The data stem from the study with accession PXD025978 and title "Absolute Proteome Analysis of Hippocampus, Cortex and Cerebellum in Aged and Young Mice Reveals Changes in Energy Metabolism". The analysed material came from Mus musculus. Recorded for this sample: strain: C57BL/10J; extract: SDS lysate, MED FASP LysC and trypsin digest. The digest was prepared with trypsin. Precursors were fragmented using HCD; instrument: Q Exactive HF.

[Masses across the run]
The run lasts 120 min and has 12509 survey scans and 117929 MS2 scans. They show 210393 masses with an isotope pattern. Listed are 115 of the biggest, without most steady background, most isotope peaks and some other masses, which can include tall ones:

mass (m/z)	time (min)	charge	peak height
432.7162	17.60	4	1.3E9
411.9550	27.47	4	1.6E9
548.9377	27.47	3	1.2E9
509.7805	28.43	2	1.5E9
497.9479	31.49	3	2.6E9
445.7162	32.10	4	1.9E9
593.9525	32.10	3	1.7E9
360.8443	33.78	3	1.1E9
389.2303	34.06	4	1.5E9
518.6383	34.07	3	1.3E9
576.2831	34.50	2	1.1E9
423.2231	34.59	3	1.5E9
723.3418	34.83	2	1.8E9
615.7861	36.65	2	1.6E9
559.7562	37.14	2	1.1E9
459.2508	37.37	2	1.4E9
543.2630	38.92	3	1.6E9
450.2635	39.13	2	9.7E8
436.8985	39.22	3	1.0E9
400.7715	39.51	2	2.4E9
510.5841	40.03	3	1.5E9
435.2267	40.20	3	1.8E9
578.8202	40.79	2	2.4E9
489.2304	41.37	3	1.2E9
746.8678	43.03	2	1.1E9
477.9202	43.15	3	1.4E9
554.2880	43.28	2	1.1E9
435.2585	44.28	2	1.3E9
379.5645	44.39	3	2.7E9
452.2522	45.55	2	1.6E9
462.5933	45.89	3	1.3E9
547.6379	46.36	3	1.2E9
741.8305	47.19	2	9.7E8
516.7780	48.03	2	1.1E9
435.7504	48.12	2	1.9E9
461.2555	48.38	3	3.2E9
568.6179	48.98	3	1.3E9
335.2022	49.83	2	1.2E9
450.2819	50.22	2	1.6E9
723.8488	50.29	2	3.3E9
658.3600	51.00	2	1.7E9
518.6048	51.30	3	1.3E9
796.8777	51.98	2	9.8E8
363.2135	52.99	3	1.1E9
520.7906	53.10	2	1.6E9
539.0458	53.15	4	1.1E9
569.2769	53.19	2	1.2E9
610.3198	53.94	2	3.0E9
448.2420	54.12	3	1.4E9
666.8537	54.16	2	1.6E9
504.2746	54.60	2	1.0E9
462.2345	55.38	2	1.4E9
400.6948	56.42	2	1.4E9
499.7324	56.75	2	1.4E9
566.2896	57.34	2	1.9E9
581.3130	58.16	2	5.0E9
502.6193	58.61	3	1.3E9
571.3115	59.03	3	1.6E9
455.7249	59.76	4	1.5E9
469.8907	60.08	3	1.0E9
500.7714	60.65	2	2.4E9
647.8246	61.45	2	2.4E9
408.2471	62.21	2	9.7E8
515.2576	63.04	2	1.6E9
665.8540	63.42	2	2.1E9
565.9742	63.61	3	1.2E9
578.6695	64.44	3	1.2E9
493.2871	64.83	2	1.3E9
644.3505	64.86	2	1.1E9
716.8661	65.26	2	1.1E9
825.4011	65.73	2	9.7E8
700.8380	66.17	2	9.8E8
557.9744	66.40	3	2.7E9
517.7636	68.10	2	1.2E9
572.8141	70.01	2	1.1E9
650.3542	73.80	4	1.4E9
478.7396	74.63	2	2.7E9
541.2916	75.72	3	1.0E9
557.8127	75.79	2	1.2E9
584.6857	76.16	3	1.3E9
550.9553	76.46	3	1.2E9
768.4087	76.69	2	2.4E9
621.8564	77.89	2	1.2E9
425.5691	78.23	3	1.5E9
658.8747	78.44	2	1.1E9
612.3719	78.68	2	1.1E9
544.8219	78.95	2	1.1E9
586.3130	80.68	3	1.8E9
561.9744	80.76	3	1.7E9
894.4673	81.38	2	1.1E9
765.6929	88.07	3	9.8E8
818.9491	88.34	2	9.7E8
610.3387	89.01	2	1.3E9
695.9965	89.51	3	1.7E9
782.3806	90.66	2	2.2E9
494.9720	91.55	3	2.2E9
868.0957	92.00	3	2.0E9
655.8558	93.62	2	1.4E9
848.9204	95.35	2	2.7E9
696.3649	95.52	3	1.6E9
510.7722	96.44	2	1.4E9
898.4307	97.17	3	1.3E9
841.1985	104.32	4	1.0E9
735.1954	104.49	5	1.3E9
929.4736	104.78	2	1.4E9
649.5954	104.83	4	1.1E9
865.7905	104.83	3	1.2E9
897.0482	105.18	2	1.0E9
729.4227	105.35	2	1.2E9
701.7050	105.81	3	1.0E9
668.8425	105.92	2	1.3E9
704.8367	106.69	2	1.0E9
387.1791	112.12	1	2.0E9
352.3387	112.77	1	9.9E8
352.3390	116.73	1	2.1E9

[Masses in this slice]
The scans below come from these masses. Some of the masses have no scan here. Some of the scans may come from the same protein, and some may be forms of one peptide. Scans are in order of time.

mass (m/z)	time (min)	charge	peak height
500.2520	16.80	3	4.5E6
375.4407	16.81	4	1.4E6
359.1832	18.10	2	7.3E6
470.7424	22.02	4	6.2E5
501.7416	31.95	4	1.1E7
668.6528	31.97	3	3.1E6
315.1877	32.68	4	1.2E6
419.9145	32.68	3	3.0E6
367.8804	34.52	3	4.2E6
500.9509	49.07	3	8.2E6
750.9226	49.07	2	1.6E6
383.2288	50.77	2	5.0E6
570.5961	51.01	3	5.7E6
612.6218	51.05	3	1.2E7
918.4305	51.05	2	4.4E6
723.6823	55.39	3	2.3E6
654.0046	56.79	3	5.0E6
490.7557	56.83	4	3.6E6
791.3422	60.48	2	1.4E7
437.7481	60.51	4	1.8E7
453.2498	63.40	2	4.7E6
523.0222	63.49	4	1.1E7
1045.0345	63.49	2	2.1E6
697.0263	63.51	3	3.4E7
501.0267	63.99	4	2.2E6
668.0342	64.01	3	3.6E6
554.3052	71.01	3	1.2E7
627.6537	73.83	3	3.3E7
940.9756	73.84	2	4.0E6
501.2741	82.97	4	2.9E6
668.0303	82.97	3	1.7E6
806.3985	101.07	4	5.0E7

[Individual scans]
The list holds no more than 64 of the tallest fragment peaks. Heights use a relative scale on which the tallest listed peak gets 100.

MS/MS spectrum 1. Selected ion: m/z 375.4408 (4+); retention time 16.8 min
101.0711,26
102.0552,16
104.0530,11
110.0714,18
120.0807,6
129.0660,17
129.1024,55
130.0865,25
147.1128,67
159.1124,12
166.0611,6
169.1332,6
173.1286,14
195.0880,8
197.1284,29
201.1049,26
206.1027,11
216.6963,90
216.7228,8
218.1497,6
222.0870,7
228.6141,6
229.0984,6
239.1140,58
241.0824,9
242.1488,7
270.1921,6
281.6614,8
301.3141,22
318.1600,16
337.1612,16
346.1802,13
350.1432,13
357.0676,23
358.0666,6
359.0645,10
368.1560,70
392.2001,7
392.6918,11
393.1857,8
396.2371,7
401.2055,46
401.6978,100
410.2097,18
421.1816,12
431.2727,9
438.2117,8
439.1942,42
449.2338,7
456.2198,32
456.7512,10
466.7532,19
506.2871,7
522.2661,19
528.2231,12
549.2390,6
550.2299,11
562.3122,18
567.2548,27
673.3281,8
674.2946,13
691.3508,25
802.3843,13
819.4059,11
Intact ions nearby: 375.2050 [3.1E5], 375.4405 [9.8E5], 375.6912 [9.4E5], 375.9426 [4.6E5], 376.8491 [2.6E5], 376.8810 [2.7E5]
Fragment matches: 147.1128 -> y1 +K, 431.2727 -> y3 +RQ, 562.3122 -> y4 +M, 281.6614 -> y4 2+, 691.3508 -> y5 +E, 346.1802 -> y5 2+, 819.4059 -> y6 +Q, 410.2097 -> y6 2+, 466.7532 -> y7 2+ +I, 239.1140 -> b2 +TH, 368.1560 -> b3 +E, 439.1942 -> b4 +A, 567.2548 -> b5 +Q, 129.1024 -> y1-H2O, 130.0865 -> y1-NH3, 802.3843 -> y6-NH3, 401.2055 -> y6-H2O 2+, 401.6978 -> y6-NH3 2+, 522.2661 -> y8-NH3 2+, 350.1432 -> b3-H2O, 421.1816 -> b4-H2O, 549.2390 -> b5-H2O, 550.2299 -> b5-NH3, 242.1488 -> internal QI, 101.0711 -> imm(Q), 102.0552 -> imm(E), 104.0530 -> imm(M), 110.0714 -> imm(H)
Interpretation: THEAQIQEMRQK
Estimated probability: 0.99
Protein: Myosin-9 (Myh9, Q8VDD5)

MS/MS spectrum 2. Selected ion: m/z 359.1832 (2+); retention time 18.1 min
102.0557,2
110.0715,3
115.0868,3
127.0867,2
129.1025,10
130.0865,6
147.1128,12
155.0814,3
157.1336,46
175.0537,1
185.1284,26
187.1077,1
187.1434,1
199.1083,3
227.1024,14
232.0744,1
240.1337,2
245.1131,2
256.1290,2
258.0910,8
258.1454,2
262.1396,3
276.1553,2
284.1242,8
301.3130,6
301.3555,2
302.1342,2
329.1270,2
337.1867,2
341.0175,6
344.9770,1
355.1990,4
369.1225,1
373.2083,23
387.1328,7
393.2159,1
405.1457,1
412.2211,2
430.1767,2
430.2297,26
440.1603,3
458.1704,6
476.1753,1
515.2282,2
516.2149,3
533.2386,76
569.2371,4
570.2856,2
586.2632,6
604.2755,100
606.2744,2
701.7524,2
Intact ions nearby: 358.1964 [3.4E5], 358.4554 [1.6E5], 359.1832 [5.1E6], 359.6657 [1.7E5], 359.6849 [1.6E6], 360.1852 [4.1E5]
Fragment matches: 147.1128 -> y1 +K, 276.1553 -> y2 +E, 533.2386 -> y5 +PGC, 604.2755 -> y6 +A, 185.1284 -> b2 +LA, 129.1025 -> y1-H2O, 130.0865 -> y1-NH3, 258.1454 -> y2-H2O, 515.2282 -> y5-H2O, 516.2149 -> y5-NH3, 586.2632 -> y6-H2O, 157.1336 -> a2, 127.0867 -> internal PG-CO, 155.0814 -> internal PG, 258.0910 -> internal PGC, 329.1270 -> internal APGC, 387.1328 -> internal PGCE, 102.0557 -> imm(E)
Interpretation: LAPGCEK
Estimated probability: 0.95
Protein: Tyrosine-protein kinase Tec (Tec, P24604)

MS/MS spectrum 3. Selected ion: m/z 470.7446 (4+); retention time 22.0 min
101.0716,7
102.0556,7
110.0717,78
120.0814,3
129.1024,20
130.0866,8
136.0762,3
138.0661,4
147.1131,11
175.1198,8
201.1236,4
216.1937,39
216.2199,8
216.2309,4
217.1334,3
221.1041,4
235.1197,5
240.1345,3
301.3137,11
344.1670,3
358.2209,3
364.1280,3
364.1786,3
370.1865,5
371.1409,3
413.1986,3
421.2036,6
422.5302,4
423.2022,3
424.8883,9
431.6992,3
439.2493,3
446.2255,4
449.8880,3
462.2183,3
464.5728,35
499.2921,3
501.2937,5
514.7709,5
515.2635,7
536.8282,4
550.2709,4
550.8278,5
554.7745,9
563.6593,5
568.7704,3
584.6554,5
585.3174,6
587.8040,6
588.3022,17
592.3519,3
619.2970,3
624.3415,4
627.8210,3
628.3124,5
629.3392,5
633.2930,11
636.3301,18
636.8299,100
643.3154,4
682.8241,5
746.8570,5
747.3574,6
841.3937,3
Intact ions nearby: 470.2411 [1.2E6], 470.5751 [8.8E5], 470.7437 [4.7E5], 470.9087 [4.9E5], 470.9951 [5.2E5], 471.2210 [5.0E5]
Fragment matches: 147.1131 -> y1 +K, 364.1280 -> b3 +[Gln->pyro-Glu]-QHD, 568.7704 -> b9 2+, 633.2930 -> b10 2+ +E, 422.5302 -> b10 3+, 682.8241 -> b11 2+ +V, 746.8570 -> b12 2+ +Q, 129.1024 -> y1-H2O, 130.0866 -> y1-NH3, 499.2921 -> y4-NH3, 221.1041 -> a2, 101.0716 -> imm(Q), 102.0556 -> imm(E), 110.0717 -> imm(H), 747.3574 -> b12 2+ M+1
Interpretation: [Gln->pyro-Glu]-QHDHLTRQHEVQLQK
Estimated probability: 0.50
Protein: Histone deacetylase 5 (Hdac5, Q9Z2V6), if the peptide is right

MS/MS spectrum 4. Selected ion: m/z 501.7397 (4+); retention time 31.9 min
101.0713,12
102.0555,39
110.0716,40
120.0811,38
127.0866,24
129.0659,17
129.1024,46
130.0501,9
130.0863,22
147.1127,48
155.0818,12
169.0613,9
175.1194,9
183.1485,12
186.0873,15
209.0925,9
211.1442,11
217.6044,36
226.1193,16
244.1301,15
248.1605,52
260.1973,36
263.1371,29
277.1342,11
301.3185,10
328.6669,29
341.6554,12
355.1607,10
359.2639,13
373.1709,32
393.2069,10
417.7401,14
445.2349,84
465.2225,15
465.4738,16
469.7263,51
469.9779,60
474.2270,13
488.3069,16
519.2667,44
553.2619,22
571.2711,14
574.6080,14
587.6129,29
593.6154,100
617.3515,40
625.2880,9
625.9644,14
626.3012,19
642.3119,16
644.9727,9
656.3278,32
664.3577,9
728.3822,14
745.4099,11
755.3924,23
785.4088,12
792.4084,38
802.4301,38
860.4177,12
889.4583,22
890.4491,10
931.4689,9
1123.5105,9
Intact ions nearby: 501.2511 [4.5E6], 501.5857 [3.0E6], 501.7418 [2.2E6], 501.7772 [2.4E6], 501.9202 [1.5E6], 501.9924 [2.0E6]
Fragment matches: 175.1194 -> y1 +R, 519.2667 -> y4 +SWA, 656.3278 -> y5 +H, 328.6669 -> y5 2+, 860.4177 -> y7 +GF, 474.2270 -> y8 2+ +S, 625.2880 -> y12 2+, 574.6080 -> y17 3+, 593.6154 -> y18 3+ +G, 625.9644 -> y19 3+ +P, 469.7263 -> y19 4+, 644.9727 -> y20 3+ +G, 129.0659 -> b2 +AG, 226.1193 -> b3 +P, 465.2225 -> y8-H2O 2+, 101.0713 -> a2, 110.0716 -> imm(H), 120.0811 -> imm(F), 469.9779 -> y19 4+ M+1, 626.3012 -> y19 3+ M+1
Interpretation: AGPGGTRSAAGSSSGFHSWAR
Estimated probability: 0.99
Protein: Neurofilament heavy polypeptide (Nefh, P19246)

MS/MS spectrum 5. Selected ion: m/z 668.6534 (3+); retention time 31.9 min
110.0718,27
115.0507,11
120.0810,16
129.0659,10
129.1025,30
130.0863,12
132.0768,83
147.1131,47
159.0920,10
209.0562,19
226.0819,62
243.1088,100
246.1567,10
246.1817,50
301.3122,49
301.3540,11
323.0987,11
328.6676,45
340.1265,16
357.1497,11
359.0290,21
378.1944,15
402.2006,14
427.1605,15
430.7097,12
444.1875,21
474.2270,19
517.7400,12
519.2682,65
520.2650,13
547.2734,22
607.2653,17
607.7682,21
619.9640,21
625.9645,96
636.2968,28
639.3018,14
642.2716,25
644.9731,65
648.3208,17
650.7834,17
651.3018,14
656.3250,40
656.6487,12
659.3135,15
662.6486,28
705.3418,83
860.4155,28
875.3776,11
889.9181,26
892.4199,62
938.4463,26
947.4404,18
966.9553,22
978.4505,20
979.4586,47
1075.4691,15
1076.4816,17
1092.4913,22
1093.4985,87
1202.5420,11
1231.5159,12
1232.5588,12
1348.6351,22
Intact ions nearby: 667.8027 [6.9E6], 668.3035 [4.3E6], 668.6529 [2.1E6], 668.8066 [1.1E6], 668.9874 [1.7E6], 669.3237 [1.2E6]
The same neutral mass as scan 4, in a different charge state and at about the same time. Shared peaks include that scan's b2, y4, y5, y5 2+, y7, y8 2+, y19 3+ and y20 3+.
Fragment matches: 246.1567 -> y2 +AR, 519.2682 -> y4 +SW, 656.3250 -> y5 +H, 328.6676 -> y5 2+, 402.2006 -> y6 2+ +F, 860.4155 -> y7 +G, 430.7097 -> y7 2+, 947.4404 -> y8 +S, 474.2270 -> y8 2+, 517.7400 -> y9 2+ +S, 889.9181 -> y18 2+, 938.4463 -> y19 2+ +P, 625.9645 -> y19 3+, 966.9553 -> y20 2+ +G, 644.9731 -> y20 3+, 129.0659 -> b2 +AG, 378.1944 -> b9 2+, 1348.6351 -> b16, 639.3018 -> y5-NH3, 1232.5588 -> y12-NH3, 662.6486 -> prec-H2O 3+, 110.0718 -> imm(H), 120.0810 -> imm(F), 159.0920 -> imm(W)
Interpretation: AGPGGTRSAAGSSSGFHSWAR
Estimated probability: 0.99
Protein: Neurofilament heavy polypeptide (Nefh, P19246)
Probably co-isolated: NQNSWGTGEDVK [z=2] - 147.1131 -> y1, 243.1088 -> b2, 246.1817 -> y2, 357.1497 -> b3, 547.2734 -> y5, 648.3208 -> y6, 705.3418 -> y7, 978.4505 -> y9, 1092.4913 -> y10

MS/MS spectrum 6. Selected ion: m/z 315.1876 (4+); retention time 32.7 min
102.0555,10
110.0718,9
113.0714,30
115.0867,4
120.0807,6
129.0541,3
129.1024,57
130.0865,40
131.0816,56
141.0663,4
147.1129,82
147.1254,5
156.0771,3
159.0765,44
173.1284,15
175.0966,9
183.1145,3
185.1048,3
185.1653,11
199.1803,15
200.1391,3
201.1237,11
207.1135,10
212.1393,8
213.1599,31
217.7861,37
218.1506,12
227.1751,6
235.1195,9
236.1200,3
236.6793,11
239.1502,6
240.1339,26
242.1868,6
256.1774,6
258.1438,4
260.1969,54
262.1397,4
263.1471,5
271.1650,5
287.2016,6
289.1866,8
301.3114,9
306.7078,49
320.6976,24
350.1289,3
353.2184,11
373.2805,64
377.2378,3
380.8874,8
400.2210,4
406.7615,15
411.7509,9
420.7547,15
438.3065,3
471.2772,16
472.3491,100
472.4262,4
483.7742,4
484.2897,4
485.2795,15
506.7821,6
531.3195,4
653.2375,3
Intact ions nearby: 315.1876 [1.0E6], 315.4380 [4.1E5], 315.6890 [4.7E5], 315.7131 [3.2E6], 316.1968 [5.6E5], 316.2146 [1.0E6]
Fragment matches: 147.1129 -> y1 +K, 218.1506 -> y2 +A, 289.1866 -> y3 +A, 256.1774 -> b2 +VR, 484.2897 -> b4 +LD, 320.6976 -> b5 2+ +R, 377.2378 -> b6 2+ +L, 420.7547 -> b7 2+ +S, 485.2795 -> b8 2+ +E, 129.1024 -> y1-H2O, 130.0865 -> y1-NH3, 200.1391 -> y2-H2O, 201.1237 -> y2-NH3, 400.2210 -> y4-H2O, 239.1502 -> b2-NH3, 120.0807 -> b2-NH3 2+, 411.7509 -> b7-H2O 2+, 102.0555 -> imm(E)
Interpretation: VRLDRLSEAAK
Estimated probability: 0.99
Protein: Neurofilament heavy polypeptide (Nefh, P19246)

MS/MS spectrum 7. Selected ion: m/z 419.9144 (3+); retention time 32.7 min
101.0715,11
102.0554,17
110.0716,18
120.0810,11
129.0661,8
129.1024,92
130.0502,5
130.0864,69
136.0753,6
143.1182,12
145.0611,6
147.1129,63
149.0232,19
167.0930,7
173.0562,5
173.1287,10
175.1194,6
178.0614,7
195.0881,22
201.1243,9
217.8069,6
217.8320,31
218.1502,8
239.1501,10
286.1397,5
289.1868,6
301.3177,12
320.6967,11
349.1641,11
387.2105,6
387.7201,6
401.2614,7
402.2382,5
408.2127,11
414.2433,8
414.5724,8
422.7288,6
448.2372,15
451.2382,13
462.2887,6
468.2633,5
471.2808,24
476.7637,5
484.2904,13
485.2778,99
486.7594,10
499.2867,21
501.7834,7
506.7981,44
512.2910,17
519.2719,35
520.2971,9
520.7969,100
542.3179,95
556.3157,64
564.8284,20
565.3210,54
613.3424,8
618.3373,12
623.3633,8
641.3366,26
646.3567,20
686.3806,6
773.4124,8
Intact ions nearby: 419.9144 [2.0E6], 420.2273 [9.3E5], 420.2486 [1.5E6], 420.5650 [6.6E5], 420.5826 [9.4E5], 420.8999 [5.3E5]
The same neutral mass as scan 6, in a different charge state and at about the same time. Shared peaks include scan 6's b4, b5 2+, b8 2+, y1, y2 and y3.
Fragment matches: 147.1129 -> y1 +K, 218.1502 -> y2 +A, 289.1868 -> y3 +A, 501.7834 -> y9 2+, 484.2904 -> b4, 320.6967 -> b5 2+ +R, 485.2778 -> b8 2+ +LSE, 520.7969 -> b9 2+ +A, 556.3157 -> b10 2+ +A, 129.1024 -> y1-H2O, 130.0864 -> y1-NH3, 201.1243 -> y2-NH3, 239.1501 -> b2-NH3, 120.0810 -> b2-NH3 2+, 623.3633 -> b5-NH3, 476.7637 -> b8-NH3 2+, 414.2433 -> prec-NH3 3+, 102.0554 -> imm(E)
Interpretation: VRLDRLSEAAK
Estimated probability: 0.99
Protein: Neurofilament heavy polypeptide (Nefh, P19246)

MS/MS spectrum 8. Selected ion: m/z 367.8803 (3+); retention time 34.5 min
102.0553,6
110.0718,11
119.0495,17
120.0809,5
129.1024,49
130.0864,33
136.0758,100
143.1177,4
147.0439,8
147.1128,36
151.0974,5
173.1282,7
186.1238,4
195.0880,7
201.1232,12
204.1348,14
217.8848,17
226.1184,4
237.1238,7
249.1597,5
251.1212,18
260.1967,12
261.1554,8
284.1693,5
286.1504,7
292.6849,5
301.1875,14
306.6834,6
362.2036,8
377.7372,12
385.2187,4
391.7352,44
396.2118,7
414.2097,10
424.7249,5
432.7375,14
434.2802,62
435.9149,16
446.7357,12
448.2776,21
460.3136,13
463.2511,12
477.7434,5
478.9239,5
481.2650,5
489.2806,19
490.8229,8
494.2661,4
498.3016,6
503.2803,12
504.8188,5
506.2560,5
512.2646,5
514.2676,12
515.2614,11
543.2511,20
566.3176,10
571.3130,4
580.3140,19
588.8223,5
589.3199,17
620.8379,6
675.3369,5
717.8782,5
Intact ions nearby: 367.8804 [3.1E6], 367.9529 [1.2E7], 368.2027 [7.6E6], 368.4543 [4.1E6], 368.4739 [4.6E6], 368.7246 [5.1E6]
Fragment matches: 147.1128 -> y1 +K, 260.1967 -> y2 +L, 460.3136 -> y4 +SI, 286.1504 -> b2 +RE, 414.2097 -> b3 +Q, 543.2511 -> b4 +E, 129.1024 -> y1-H2O, 130.0864 -> y1-NH3, 362.2036 -> prec-NH3 3+, 102.0553 -> imm(E)
Interpretation: REQEVSILK
Estimated probability: 0.55
Could also be: REQEVTVLK 0.40
Protein: Myosin-9 (Myh9, Q8VDD5), if the peptide is right

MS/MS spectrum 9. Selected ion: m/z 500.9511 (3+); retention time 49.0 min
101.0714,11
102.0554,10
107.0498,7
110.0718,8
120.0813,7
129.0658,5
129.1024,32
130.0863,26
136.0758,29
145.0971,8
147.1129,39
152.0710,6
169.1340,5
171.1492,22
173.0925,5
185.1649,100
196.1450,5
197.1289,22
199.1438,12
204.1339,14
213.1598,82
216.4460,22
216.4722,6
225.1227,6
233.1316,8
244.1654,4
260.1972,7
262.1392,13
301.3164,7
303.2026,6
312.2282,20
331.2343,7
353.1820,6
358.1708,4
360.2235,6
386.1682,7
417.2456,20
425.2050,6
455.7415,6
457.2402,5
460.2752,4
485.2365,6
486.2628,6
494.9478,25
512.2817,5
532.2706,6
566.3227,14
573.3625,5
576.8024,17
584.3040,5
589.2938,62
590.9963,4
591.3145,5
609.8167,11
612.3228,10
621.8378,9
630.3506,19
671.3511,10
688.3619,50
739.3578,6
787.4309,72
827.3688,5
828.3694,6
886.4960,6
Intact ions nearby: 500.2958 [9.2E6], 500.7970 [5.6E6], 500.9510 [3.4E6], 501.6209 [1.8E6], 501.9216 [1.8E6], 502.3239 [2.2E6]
Fragment matches: 147.1129 -> y1 +K, 260.1972 -> y2 +L, 331.2343 -> y3 +A, 460.2752 -> y4 +E, 573.3625 -> y5 +L, 566.3227 -> y10 2+, 630.3506 -> y11 2+ +Q, 129.1024 -> y1-H2O, 130.0863 -> y1-NH3, 886.4960 -> y8-H2O, 621.8378 -> y11-NH3 2+, 225.1227 -> b2-NH3, 353.1820 -> b3-NH3, 455.7415 -> b8-H2O 2+, 512.2817 -> b9-H2O 2+, 576.8024 -> b10-H2O 2+, 612.3228 -> b11-H2O 2+, 101.0714 -> a1, 494.9478 -> prec-H2O 3+, 102.0554 -> imm(E)
Interpretation: QLQARTTELEALK
Estimated probability: 0.99
Protein: Neurofilament heavy polypeptide (Nefh, P19246)
Probably co-isolated: LVVVGDGGVGK [z=2] - 204.1339 -> y2, 213.1598 -> b2, 303.2026 -> y3, 312.2282 -> b3, 360.2235 -> y4, 417.2456 -> y5, 532.2706 -> y6, 589.2938 -> y7, 688.3619 -> y8, 787.4309 -> y9

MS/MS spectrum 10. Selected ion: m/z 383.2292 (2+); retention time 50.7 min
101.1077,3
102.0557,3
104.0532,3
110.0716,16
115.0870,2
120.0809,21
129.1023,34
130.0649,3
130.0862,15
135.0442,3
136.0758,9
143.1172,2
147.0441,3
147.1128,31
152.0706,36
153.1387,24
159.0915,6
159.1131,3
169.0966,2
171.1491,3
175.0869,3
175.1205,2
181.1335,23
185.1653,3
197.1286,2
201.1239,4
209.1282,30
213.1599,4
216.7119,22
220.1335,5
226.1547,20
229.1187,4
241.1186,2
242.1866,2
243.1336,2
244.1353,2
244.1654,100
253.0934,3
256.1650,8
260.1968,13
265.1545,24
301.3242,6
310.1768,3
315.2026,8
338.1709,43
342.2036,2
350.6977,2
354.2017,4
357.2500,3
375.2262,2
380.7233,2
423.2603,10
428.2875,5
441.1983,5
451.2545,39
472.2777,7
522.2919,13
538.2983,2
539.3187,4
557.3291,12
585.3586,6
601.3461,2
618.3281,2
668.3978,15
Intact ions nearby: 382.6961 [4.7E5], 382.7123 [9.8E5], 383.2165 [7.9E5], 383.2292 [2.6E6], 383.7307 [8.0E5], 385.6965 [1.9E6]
Fragment matches: 147.1128 -> y1 +K, 244.1654 -> y2 +P, 197.1286 -> b2 +VP, 522.2919 -> b5 +EVP, 129.1023 -> y1-H2O, 130.0862 -> y1-NH3, 226.1547 -> y2-H2O, 423.2603 -> y4-NH3, 601.3461 -> b6-H2O, 101.1077 -> imm(K), 102.0557 -> imm(E)
Interpretation: VPEVPPK
Estimated probability: 0.35
Protein: Titin (Ttn, A2ASS6), if the peptide is right

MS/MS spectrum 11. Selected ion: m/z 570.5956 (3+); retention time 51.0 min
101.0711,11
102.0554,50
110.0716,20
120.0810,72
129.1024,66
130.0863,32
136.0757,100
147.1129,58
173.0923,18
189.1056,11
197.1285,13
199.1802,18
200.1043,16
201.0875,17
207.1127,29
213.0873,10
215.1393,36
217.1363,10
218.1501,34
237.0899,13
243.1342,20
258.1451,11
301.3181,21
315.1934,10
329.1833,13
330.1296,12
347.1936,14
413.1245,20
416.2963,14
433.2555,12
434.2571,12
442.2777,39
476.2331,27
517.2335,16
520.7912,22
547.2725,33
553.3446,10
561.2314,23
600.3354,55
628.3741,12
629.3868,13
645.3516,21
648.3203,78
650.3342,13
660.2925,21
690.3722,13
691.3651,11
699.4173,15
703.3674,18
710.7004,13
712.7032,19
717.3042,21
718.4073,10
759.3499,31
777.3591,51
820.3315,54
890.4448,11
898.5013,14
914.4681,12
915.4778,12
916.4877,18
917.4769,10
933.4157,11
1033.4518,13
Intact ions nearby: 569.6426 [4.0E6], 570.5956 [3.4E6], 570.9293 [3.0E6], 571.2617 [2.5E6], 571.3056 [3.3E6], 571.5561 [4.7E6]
Fragment matches: 147.1129 -> y1 +K, 218.1501 -> y2 +A, 347.1936 -> y3 +E, 476.2331 -> y4 +E, 547.2725 -> y5 +A, 648.3203 -> y6 +T, 777.3591 -> y7 +E, 890.4448 -> y8 +L, 561.2314 -> b5, 660.2925 -> b6 +V, 820.3315 -> b8 +GC, 933.4157 -> b9 +L, 129.1024 -> y1-H2O, 130.0863 -> y1-NH3, 329.1833 -> y3-H2O, 759.3499 -> y7-H2O, 1033.4518 -> y10-NH3, 517.2335 -> y10-NH3 2+, 717.3042 -> y14-NH3 2+, 330.1296 -> internal AEE, 102.0554 -> imm(E)
Interpretation: KMEDGVGCLETAEEAK
Estimated probability: 0.99
Protein: Myosin-9 (Myh9, Q8VDD5)

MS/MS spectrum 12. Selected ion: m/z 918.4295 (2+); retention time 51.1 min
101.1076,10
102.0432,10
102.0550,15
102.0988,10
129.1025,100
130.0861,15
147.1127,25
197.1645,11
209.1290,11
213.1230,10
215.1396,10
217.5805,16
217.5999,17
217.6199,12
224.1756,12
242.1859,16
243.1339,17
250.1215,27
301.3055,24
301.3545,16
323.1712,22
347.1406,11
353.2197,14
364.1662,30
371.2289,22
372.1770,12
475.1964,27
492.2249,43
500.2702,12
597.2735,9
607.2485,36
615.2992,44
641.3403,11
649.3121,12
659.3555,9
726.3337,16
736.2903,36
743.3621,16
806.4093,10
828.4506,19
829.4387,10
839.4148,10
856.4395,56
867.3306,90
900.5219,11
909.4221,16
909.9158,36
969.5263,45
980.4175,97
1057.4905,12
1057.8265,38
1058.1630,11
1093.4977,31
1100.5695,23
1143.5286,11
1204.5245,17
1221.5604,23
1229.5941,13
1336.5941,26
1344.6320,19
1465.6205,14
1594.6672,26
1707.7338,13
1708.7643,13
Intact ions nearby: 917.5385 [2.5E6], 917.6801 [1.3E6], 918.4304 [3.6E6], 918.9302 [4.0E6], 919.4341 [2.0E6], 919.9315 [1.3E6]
Fragment matches: 147.1127 -> y1 +K, 250.1215 -> y2 +C, 364.1662 -> y3 +N, 492.2249 -> y4 +Q, 607.2485 -> y5 +D, 736.2903 -> y6 +E, 867.3306 -> y7 +M, 980.4175 -> y8 +I, 1093.4977 -> y9 +I, 1221.5604 -> y10 +Q, 1336.5941 -> y11 +D, 1465.6205 -> y12 +E, 1594.6672 -> y13 +E, 1707.7338 -> y14 +L, 242.1859 -> b2 +KL, 371.2289 -> b3 +E, 500.2702 -> b4 +E, 615.2992 -> b5 +D, 743.3621 -> b6 +Q, 856.4395 -> b7 +I, 969.5263 -> b8 +I, 1100.5695 -> b9 +M, 1229.5941 -> b10 +E, 1344.6320 -> b11 +D, 129.1025 -> y1-H2O, 130.0861 -> y1-NH3, 347.1406 -> y3-NH3, 475.1964 -> y4-NH3, 1204.5245 -> y10-NH3, 224.1756 -> b2-H2O, 353.2197 -> b3-H2O, 726.3337 -> b6-NH3, 839.4148 -> b7-NH3, 101.1076 -> a1, 828.4506 -> a7, 909.4221 -> prec-H2O 2+, 909.9158 -> prec-NH3 2+, 215.1396 -> internal LE-CO, 243.1339 -> internal LE, 372.1770 -> internal LEE, 102.0550 -> imm(E)
Interpretation: KLEEDQIIMEDQNCK
Estimated probability: 0.99
Protein: Myosin-9 (Myh9, Q8VDD5)

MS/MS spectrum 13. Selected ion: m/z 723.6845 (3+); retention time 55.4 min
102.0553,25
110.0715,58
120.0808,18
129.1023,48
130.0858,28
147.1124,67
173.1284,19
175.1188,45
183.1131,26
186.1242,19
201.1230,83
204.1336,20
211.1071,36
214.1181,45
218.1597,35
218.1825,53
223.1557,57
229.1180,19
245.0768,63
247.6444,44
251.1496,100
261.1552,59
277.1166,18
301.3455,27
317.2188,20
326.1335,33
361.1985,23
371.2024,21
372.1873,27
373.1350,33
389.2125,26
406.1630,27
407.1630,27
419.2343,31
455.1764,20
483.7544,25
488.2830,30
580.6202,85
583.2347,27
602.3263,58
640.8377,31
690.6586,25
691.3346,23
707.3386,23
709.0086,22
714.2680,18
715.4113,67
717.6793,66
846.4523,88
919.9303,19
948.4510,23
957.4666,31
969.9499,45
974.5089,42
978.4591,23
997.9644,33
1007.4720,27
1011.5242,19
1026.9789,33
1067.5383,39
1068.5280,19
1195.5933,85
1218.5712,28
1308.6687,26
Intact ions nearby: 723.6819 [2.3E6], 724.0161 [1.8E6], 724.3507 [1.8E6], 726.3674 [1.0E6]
Fragment matches: 175.1188 -> y1 +R, 247.6444 -> y3 2+ +YR, 419.2343 -> y6 2+ +ITE, 483.7544 -> y7 2+ +E, 691.3346 -> y11 2+, 978.4591 -> y16 2+, 690.6586 -> y17 3+ +N, 214.1181 -> b2 +VN, 919.9303 -> b16 2+, 997.9644 -> b17 2+ +R, 707.3386 -> y5-NH3, 969.9499 -> y16-NH3 2+, 1026.9789 -> y17-NH3 2+, 186.1242 -> a2, 717.6793 -> prec-H2O 3+, 102.0553 -> imm(E)
Interpretation: VNTDAMRSAQEEITEYRR
Estimated probability: 0.90
Protein: Neurofilament heavy polypeptide (Nefh, P19246)
Probably co-isolated: EVDEQMLNVQNK [z=2] - 147.1124 -> y1, 229.1180 -> b2, 261.1552 -> y2, 389.2125 -> y3, 488.2830 -> y4, 602.3263 -> y5, 715.4113 -> y6, 846.4523 -> y7, 974.5089 -> y8, 1218.5712 -> y10

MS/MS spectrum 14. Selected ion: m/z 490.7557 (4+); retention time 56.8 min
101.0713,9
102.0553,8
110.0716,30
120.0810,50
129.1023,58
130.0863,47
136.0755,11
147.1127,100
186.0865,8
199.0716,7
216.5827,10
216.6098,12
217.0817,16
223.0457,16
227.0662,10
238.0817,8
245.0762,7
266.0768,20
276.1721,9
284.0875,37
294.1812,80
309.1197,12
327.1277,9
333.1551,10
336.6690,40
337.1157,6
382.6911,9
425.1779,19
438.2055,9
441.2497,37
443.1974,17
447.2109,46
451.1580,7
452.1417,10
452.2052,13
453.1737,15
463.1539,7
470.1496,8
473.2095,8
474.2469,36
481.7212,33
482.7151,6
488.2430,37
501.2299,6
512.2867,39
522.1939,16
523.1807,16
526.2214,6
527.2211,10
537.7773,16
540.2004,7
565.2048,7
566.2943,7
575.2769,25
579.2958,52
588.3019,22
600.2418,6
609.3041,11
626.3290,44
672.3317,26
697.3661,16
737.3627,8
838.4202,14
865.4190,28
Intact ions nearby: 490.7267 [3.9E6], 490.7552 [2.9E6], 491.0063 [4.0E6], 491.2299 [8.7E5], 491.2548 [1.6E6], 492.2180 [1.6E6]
Fragment matches: 147.1127 -> y1 +K, 575.2769 -> y5, 672.3317 -> y6 +P, 336.6690 -> y6 2+, 838.4202 -> b7, 488.2430 -> b8 2+ +H, 537.7773 -> b9 2+ +V, 588.3019 -> b10 2+ +T, 129.1023 -> y1-H2O, 130.0863 -> y1-NH3, 501.2299 -> y4-NH3, 382.6911 -> b6-NH3 2+, 579.2958 -> b10-H2O 2+, 526.2214 -> internal PGQQD, 101.0713 -> imm(Q), 110.0716 -> imm(H), 120.0810 -> imm(F), 136.0755 -> imm(Y)
Interpretation: YRFLSNGHVTIPGQQDK
Estimated probability: 0.90
Protein: Myosin-9 (Myh9, Q8VDD5)

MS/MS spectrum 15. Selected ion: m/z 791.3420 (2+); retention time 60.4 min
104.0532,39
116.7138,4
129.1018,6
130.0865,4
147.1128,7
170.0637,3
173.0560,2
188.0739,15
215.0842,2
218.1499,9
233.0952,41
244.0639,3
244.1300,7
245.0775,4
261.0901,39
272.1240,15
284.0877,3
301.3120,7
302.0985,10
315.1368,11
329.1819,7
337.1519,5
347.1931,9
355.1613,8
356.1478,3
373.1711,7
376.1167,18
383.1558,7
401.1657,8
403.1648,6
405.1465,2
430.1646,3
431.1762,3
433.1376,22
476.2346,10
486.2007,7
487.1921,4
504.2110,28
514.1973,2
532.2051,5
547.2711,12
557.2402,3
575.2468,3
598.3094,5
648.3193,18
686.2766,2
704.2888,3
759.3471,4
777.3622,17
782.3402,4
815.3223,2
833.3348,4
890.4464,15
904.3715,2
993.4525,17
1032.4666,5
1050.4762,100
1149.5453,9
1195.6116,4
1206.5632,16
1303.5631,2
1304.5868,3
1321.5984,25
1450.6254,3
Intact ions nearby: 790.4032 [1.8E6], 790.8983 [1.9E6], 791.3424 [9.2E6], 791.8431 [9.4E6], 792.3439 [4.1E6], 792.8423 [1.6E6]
Relative to scan 11, the neutral mass is about 128.10 Da lighter. The peaks in common include scan 11's y1, y2, y3, y4, y5, y6, y7 and y8. Moved by the same mass: scan 11's b5 to 433.1376 (b4 here), b6 to 532.2051 (b5 here).
Fragment matches: 147.1128 -> y1 +K, 218.1499 -> y2 +A, 347.1931 -> y3 +E, 476.2346 -> y4 +E, 547.2711 -> y5 +A, 648.3193 -> y6 +T, 777.3622 -> y7 +E, 890.4464 -> y8 +L, 993.4525 -> y9 +C, 1050.4762 -> y10 +G, 1149.5453 -> y11 +V, 1206.5632 -> y12 +G, 1321.5984 -> y13 +D, 1450.6254 -> y14 +E, 261.0901 -> b2 +ME, 376.1167 -> b3 +D, 433.1376 -> b4 +G, 532.2051 -> b5 +V, 129.1018 -> y1-H2O, 130.0865 -> y1-NH3, 329.1819 -> y3-H2O, 759.3471 -> y7-H2O, 1032.4666 -> y10-H2O, 514.1973 -> b5-H2O, 233.0952 -> a2, 405.1465 -> a4, 504.2110 -> a5, 782.3402 -> prec-H2O 2+, 173.0560 -> internal DG, 245.0775 -> internal ED, 272.1240 -> internal DGV, 284.0877 -> internal EDG-H2O, 302.0985 -> internal EDG, 401.1657 -> internal EDGV, 403.1648 -> internal GCLE, 431.1762 -> internal ETAE, 104.0532 -> imm(M)
Interpretation: MEDGVGCLETAEEAK
Estimated probability: 0.99
Protein: Myosin-9 (Myh9, Q8VDD5)

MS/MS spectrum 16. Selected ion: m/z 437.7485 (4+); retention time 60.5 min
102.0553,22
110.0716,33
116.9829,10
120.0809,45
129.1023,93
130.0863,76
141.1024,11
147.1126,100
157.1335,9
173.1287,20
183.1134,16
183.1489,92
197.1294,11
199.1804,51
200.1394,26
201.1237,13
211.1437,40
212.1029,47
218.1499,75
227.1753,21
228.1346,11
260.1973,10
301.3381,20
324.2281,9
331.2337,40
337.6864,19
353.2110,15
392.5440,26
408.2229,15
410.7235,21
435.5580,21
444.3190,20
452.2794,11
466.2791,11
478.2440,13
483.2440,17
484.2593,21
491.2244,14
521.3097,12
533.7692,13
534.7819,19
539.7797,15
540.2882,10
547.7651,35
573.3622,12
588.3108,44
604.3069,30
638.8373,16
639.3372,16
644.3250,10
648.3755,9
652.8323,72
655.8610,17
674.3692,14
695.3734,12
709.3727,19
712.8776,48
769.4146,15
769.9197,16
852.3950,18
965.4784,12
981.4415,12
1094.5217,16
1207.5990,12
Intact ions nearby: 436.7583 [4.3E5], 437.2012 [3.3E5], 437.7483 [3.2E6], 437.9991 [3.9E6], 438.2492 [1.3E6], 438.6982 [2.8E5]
Fragment matches: 147.1126 -> y1 +K, 218.1499 -> y2 +A, 331.2337 -> y3 +L, 444.3190 -> y4 +L, 573.3622 -> y5 +E, 655.8610 -> y11 2+, 712.8776 -> y12 2+ +N, 769.4146 -> y13 2+ +L, 211.1437 -> b2 +PL, 324.2281 -> b3 +L, 466.2791 -> b8 2+, 588.3108 -> b10 2+ +ED, 392.5440 -> b10 3+, 652.8323 -> b11 2+ +E, 435.5580 -> b11 3+, 709.3727 -> b12 2+ +L, 129.1023 -> y1-H2O, 130.0863 -> y1-NH3, 200.1394 -> y2-H2O, 201.1237 -> y2-NH3, 644.3250 -> b11-NH3 2+, 183.1489 -> a2, 199.1804 -> internal LL-CO, 227.1753 -> internal LL, 228.1346 -> internal LN, 102.0553 -> imm(E), 110.0716 -> imm(H), 769.9197 -> y13 2+ M+1
Interpretation: PLLNSIRHEDELLAK
Estimated probability: 0.99
Protein: Myosin-9 (Myh9, Q8VDD5)

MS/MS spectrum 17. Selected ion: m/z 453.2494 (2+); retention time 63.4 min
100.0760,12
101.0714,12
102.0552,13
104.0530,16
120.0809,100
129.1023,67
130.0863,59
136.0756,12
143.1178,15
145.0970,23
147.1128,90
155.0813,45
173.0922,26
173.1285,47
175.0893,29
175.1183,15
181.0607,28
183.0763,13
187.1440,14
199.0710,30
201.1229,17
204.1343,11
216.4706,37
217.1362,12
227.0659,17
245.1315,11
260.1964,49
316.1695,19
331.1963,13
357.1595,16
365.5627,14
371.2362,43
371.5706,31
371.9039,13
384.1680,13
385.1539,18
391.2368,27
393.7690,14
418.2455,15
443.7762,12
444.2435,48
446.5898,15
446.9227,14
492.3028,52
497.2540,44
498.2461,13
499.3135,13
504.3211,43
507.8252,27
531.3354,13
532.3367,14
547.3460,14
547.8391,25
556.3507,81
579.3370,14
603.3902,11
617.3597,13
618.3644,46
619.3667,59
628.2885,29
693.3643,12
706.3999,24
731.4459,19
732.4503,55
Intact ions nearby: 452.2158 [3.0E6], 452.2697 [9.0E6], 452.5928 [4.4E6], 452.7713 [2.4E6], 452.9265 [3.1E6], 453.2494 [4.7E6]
Fragment matches: 147.1128 -> y1 +K, 260.1964 -> y2 +I, 391.2368 -> y3 +M, 504.3211 -> y4 +L, 603.3902 -> y5 +V, 706.3999 -> y6 +C, 129.1023 -> y1-H2O, 130.0863 -> y1-NH3, 183.0763 -> b2-NH3, 384.1680 -> b4-H2O, 385.1539 -> b4-NH3, 497.2540 -> b5-H2O, 628.2885 -> b6-H2O, 101.0714 -> a1, 444.2435 -> prec-H2O 2+, 316.1695 -> internal CVL, 104.0530 -> imm(M)
Interpretation: QACVLMIK
Estimated probability: 0.99
Protein: Myosin-9 (Myh9, Q8VDD5)

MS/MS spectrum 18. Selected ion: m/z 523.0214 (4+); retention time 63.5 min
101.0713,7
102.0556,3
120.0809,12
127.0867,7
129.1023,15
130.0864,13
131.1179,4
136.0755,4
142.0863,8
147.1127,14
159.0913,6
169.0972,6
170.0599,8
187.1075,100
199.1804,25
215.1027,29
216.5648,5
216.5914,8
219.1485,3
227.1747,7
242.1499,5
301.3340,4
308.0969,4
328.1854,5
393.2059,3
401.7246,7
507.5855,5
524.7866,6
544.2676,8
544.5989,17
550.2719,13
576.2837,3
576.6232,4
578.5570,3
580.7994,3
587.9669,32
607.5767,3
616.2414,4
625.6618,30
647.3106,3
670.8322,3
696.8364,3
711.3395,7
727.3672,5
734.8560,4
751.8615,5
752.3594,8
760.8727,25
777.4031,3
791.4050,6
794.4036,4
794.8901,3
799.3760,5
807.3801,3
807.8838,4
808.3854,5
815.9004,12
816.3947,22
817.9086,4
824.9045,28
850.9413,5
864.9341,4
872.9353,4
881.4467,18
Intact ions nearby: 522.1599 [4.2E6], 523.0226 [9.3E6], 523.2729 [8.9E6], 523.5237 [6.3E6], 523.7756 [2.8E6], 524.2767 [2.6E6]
Fragment matches: 147.1127 -> y1 +K, 524.7866 -> y8 2+, 393.2059 -> y9 3+ +E, 711.3395 -> y11 2+ +ED, 760.8727 -> y12 2+ +V, 507.5855 -> y12 3+, 824.9045 -> y13 2+ +Q, 550.2719 -> y13 3+, 881.4467 -> y14 2+ +L, 587.9669 -> y14 3+, 625.6618 -> y15 3+ +L, 215.1027 -> b2 +DV, 328.1854 -> b3 +L, 129.1023 -> y1-H2O, 130.0864 -> y1-NH3, 580.7994 -> y9-NH3 2+, 752.3594 -> y12-NH3 2+, 815.9004 -> y13-H2O 2+, 816.3947 -> y13-NH3 2+, 872.9353 -> y14-NH3 2+, 187.1075 -> a2, 199.1804 -> internal LL-CO, 227.1747 -> internal LL, 242.1499 -> internal LQ, 101.0713 -> imm(Q), 102.0556 -> imm(E), 120.0809 -> imm(F)
Interpretation: DVLLQVEDERRNAEQFK
Estimated probability: 0.99
Protein: Myosin-9 (Myh9, Q8VDD5)

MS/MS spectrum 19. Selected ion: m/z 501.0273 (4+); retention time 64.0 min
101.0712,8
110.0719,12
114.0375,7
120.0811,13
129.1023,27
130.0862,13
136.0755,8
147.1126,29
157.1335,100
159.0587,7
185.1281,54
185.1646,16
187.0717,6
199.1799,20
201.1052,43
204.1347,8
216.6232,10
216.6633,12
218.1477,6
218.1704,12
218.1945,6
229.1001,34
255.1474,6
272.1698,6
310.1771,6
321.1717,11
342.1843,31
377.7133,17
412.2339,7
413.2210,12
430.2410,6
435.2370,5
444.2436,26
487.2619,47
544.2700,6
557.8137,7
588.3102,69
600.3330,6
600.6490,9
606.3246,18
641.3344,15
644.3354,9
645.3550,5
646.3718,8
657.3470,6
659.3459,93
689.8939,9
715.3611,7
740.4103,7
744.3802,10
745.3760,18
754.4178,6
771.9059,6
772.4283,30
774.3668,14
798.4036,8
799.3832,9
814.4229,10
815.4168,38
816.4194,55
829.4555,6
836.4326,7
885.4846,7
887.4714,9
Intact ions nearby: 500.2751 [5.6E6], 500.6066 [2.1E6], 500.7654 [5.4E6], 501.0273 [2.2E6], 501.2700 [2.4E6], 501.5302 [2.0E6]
Fragment matches: 147.1126 -> y1 +K, 557.8137 -> y10 2+, 606.3246 -> y16 3+, 185.1281 -> b2 +AL, 887.4714 -> b8, 444.2436 -> b8 2+, 129.1023 -> y1-H2O, 130.0862 -> y1-NH3, 435.2370 -> b8-H2O 2+, 157.1335 -> a2, 101.0712 -> imm(Q), 120.0811 -> imm(F)
Interpretation: ALARFAQEAEAARVELQK
Estimated probability: 0.60
Protein: Neurofilament heavy polypeptide (Nefh, P19246), if the peptide is right

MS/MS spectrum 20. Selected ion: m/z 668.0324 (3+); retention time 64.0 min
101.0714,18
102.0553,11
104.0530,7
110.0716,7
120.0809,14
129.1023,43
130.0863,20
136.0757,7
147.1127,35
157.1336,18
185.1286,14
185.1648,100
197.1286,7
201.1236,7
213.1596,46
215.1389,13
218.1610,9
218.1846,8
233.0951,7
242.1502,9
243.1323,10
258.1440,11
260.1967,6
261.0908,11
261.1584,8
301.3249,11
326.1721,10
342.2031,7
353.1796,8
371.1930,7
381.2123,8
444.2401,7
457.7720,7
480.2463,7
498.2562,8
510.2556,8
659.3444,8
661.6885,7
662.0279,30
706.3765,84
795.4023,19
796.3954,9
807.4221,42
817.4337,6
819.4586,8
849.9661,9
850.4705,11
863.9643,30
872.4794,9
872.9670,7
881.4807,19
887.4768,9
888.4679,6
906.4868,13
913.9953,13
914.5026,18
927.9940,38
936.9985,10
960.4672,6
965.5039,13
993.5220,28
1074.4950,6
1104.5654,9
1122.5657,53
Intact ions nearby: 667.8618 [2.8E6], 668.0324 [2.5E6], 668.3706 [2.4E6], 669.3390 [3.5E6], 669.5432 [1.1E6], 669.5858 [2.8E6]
Fragment matches: 147.1127 -> y1 +K, 457.7720 -> y8 2+, 185.1286 -> b2 +AL, 887.4768 -> b8, 444.2401 -> b8 2+, 807.4221 -> b15 2+, 863.9643 -> b16 2+ +L, 927.9940 -> b17 2+ +Q, 129.1023 -> y1-H2O, 130.0863 -> y1-NH3, 258.1440 -> y2-NH3, 157.1336 -> a2, 662.0279 -> prec-NH3 3+, 342.2031 -> internal VEL, 353.1796 -> internal ELQ-H2O, 371.1930 -> internal ELQ, 101.0714 -> imm(Q), 102.0553 -> imm(E), 120.0809 -> imm(F)
Interpretation: ALARFAQEAEAARVELQK with an M+1 precursor
Estimated probability: 0.85
Protein: Neurofilament heavy polypeptide (Nefh, P19246)

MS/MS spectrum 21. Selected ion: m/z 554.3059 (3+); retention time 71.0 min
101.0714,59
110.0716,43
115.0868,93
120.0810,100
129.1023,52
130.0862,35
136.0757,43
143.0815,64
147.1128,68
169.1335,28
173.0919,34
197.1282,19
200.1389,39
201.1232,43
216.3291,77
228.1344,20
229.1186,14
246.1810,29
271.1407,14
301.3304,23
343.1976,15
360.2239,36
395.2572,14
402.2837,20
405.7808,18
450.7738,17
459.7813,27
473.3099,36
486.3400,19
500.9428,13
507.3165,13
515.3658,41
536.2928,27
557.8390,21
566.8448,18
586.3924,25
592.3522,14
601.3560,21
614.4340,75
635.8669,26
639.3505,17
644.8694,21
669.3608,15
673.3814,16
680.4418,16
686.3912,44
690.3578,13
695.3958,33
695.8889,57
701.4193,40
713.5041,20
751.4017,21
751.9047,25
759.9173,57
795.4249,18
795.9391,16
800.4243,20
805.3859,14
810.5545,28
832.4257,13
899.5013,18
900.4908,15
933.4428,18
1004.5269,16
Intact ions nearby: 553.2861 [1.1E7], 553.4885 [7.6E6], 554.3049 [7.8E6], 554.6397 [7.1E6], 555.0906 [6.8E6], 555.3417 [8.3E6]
Fragment matches: 147.1128 -> y1 +K, 246.1810 -> y2 +V, 360.2239 -> y3 +N, 473.3099 -> y4 +L, 586.3924 -> y5 +L, 701.4193 -> y6 +D, 639.3505 -> y10 2+, 695.8889 -> y11 2+ +L, 759.9173 -> y12 2+ +Q, 143.0815 -> b2 +AA, 271.1407 -> b3 +Q, 832.4257 -> b7, 129.1023 -> y1-H2O, 130.0862 -> y1-NH3, 343.1976 -> y3-NH3, 751.4017 -> y12-NH3 2+, 115.0868 -> a2, 101.0714 -> imm(Q), 136.0757 -> imm(Y), 751.9047 -> y12-NH3 2+ M+1
Interpretation: AAQLREYQDLLNVK
Estimated probability: 0.99
Protein: Neurofilament heavy polypeptide (Nefh, P19246)

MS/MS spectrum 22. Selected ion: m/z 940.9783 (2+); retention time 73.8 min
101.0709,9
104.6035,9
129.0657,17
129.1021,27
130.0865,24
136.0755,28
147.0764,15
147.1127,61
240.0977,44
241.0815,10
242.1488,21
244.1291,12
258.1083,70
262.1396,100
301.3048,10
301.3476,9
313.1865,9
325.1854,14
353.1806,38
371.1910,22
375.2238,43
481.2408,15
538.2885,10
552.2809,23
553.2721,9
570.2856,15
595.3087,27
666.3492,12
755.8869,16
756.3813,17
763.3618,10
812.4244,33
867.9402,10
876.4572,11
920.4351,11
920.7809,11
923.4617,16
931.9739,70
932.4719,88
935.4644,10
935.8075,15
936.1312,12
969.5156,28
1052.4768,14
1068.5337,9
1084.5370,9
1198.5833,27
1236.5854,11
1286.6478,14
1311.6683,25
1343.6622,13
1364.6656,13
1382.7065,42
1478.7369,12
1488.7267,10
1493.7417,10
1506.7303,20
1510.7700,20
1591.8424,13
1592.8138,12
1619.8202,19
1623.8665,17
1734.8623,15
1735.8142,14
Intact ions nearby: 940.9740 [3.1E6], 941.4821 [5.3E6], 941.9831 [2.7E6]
Fragment matches: 147.1127 -> y1 +K, 262.1396 -> y2 +D, 375.2238 -> y3 +I, 538.2885 -> y4 +Y, 595.3087 -> y5 +G, 666.3492 -> y6 +A, 969.5156 -> y8 +RF, 1084.5370 -> y9 +D, 1198.5833 -> y10 +N, 1311.6683 -> y11 +L, 1382.7065 -> y12 +A, 1510.7700 -> y13 +Q, 755.8869 -> y13 2+, 1623.8665 -> y14 +L, 812.4244 -> y14 2+, 876.4572 -> y15 2+ +Q, 258.1083 -> b2 +EQ, 371.1910 -> b3 +L, 570.2856 -> b5 +QA, 1068.5337 -> b9, 1286.6478 -> b11 +FA, 1343.6622 -> b12 +G, 1506.7303 -> b13 +Y, 1619.8202 -> b14 +I, 1734.8623 -> b15 +D, 129.1021 -> y1-H2O, 130.0865 -> y1-NH3, 244.1291 -> y2-H2O, 1493.7417 -> y13-NH3, 240.0977 -> b2-H2O, 241.0815 -> b2-NH3, 353.1806 -> b3-H2O, 481.2408 -> b4-H2O, 552.2809 -> b5-H2O, 1488.7267 -> b13-H2O, 1478.7369 -> a13, 931.9739 -> prec-H2O 2+, 932.4719 -> prec-NH3 2+, 129.0657 -> internal AG, 242.1488 -> internal QL, 313.1865 -> internal LQA, 101.0709 -> imm(Q), 136.0755 -> imm(Y)
Interpretation: EQLQALNDRFAGYIDK
Estimated probability: 0.99
Protein: Neurofilament heavy polypeptide (Nefh, P19246)

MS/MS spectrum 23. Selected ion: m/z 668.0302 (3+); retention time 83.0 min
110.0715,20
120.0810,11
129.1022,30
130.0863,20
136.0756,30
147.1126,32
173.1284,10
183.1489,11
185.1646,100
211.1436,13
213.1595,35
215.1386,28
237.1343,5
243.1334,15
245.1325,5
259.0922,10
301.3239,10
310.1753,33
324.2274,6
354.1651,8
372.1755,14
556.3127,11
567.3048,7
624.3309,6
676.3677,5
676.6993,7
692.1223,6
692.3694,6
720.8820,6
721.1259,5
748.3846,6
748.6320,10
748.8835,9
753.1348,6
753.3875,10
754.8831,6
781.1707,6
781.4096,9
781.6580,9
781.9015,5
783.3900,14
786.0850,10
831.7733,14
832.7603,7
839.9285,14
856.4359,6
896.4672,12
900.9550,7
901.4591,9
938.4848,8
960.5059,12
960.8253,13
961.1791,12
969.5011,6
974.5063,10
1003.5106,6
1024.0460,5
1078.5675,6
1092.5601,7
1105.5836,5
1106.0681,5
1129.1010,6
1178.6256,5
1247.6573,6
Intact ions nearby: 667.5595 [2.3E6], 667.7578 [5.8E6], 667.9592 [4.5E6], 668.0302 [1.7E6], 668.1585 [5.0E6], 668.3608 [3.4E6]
Fragment matches: 147.1126 -> y1 +K, 567.3048 -> y9 2+, 754.8831 -> y12 2+ +PYD, 783.3900 -> y13 2+ +G, 839.9285 -> y14 2+ +L, 896.4672 -> y15 2+ +L, 211.1436 -> b2 +LP, 324.2274 -> b3 +L, 129.1022 -> y1-H2O, 130.0863 -> y1-NH3, 183.1489 -> a2, 120.0810 -> imm(F), 136.0756 -> imm(Y)
Interpretation: LPLLGPYDSRDDFPLRK
Estimated probability: 0.90
Protein: Histone deacetylase 5 (Hdac5, Q9Z2V6)

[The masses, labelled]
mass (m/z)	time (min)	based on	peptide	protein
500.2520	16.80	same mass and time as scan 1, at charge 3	THEAQIQEMRQK	Myh9
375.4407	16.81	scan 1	THEAQIQEMRQK	Myh9
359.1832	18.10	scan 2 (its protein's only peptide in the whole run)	LAPGCEK	Tec (rests on one peptide)
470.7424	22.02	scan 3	[Gln->pyro-Glu]-QHDHLTRQHEVQLQK (uncertain)	Hdac5, if the peptide is right
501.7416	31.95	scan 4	AGPGGTRSAAGSSSGFHSWAR	Nefh
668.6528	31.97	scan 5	AGPGGTRSAAGSSSGFHSWAR	Nefh
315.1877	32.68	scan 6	VRLDRLSEAAK	Nefh
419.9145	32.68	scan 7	VRLDRLSEAAK	Nefh
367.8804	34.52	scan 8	REQEVSILK (uncertain)	Myh9, if the peptide is right
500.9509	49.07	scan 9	QLQARTTELEALK	Nefh
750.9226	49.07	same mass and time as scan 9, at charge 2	QLQARTTELEALK	Nefh
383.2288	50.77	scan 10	VPEVPPK (only a guess)	Ttn, if the peptide is right
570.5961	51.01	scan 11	KMEDGVGCLETAEEAK	Myh9
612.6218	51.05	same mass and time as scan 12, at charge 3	KLEEDQIIMEDQNCK	Myh9
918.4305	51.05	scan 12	KLEEDQIIMEDQNCK	Myh9
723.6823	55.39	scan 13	VNTDAMRSAQEEITEYRR	Nefh
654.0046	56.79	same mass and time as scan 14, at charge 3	YRFLSNGHVTIPGQQDK	Myh9
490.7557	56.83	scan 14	YRFLSNGHVTIPGQQDK	Myh9
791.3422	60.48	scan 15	MEDGVGCLETAEEAK	Myh9
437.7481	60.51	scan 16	PLLNSIRHEDELLAK	Myh9
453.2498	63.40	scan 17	QACVLMIK	Myh9
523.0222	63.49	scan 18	DVLLQVEDERRNAEQFK	Myh9
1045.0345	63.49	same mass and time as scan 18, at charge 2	DVLLQVEDERRNAEQFK	Myh9
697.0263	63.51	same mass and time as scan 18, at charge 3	DVLLQVEDERRNAEQFK	Myh9
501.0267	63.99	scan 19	ALARFAQEAEAARVELQK (uncertain)	Nefh, if the peptide is right
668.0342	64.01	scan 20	ALARFAQEAEAARVELQK with an M+1 precursor	Nefh
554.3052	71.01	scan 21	AAQLREYQDLLNVK	Nefh
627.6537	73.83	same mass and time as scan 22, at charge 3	EQLQALNDRFAGYIDK	Nefh
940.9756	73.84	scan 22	EQLQALNDRFAGYIDK	Nefh
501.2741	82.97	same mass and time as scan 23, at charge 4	LPLLGPYDSRDDFPLRK	Hdac5
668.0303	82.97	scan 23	LPLLGPYDSRDDFPLRK	Hdac5
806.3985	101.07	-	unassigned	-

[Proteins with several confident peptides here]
- Scans 1, 11, 12, 14, 15, 16, 17 and 18: 8 peptides of Myosin-9 (Myh9, Q8VDD5). These scans cover residues 300-316, 738-745, 836-850, 975-989, 1182-1193, 1372-1387 and 1846-1862 of its 1960 residues. Scan 8 may belong here too.
- Scans 4, 5, 6, 7, 9, 13, 20, 21 and 22: 7 peptides of Neurofilament heavy polypeptide (Nefh, P19246). These scans cover residues 32-52, 97-112, 199-216, 293-334 and 377-390 of its 1090 residues. Scan 19 may belong here too.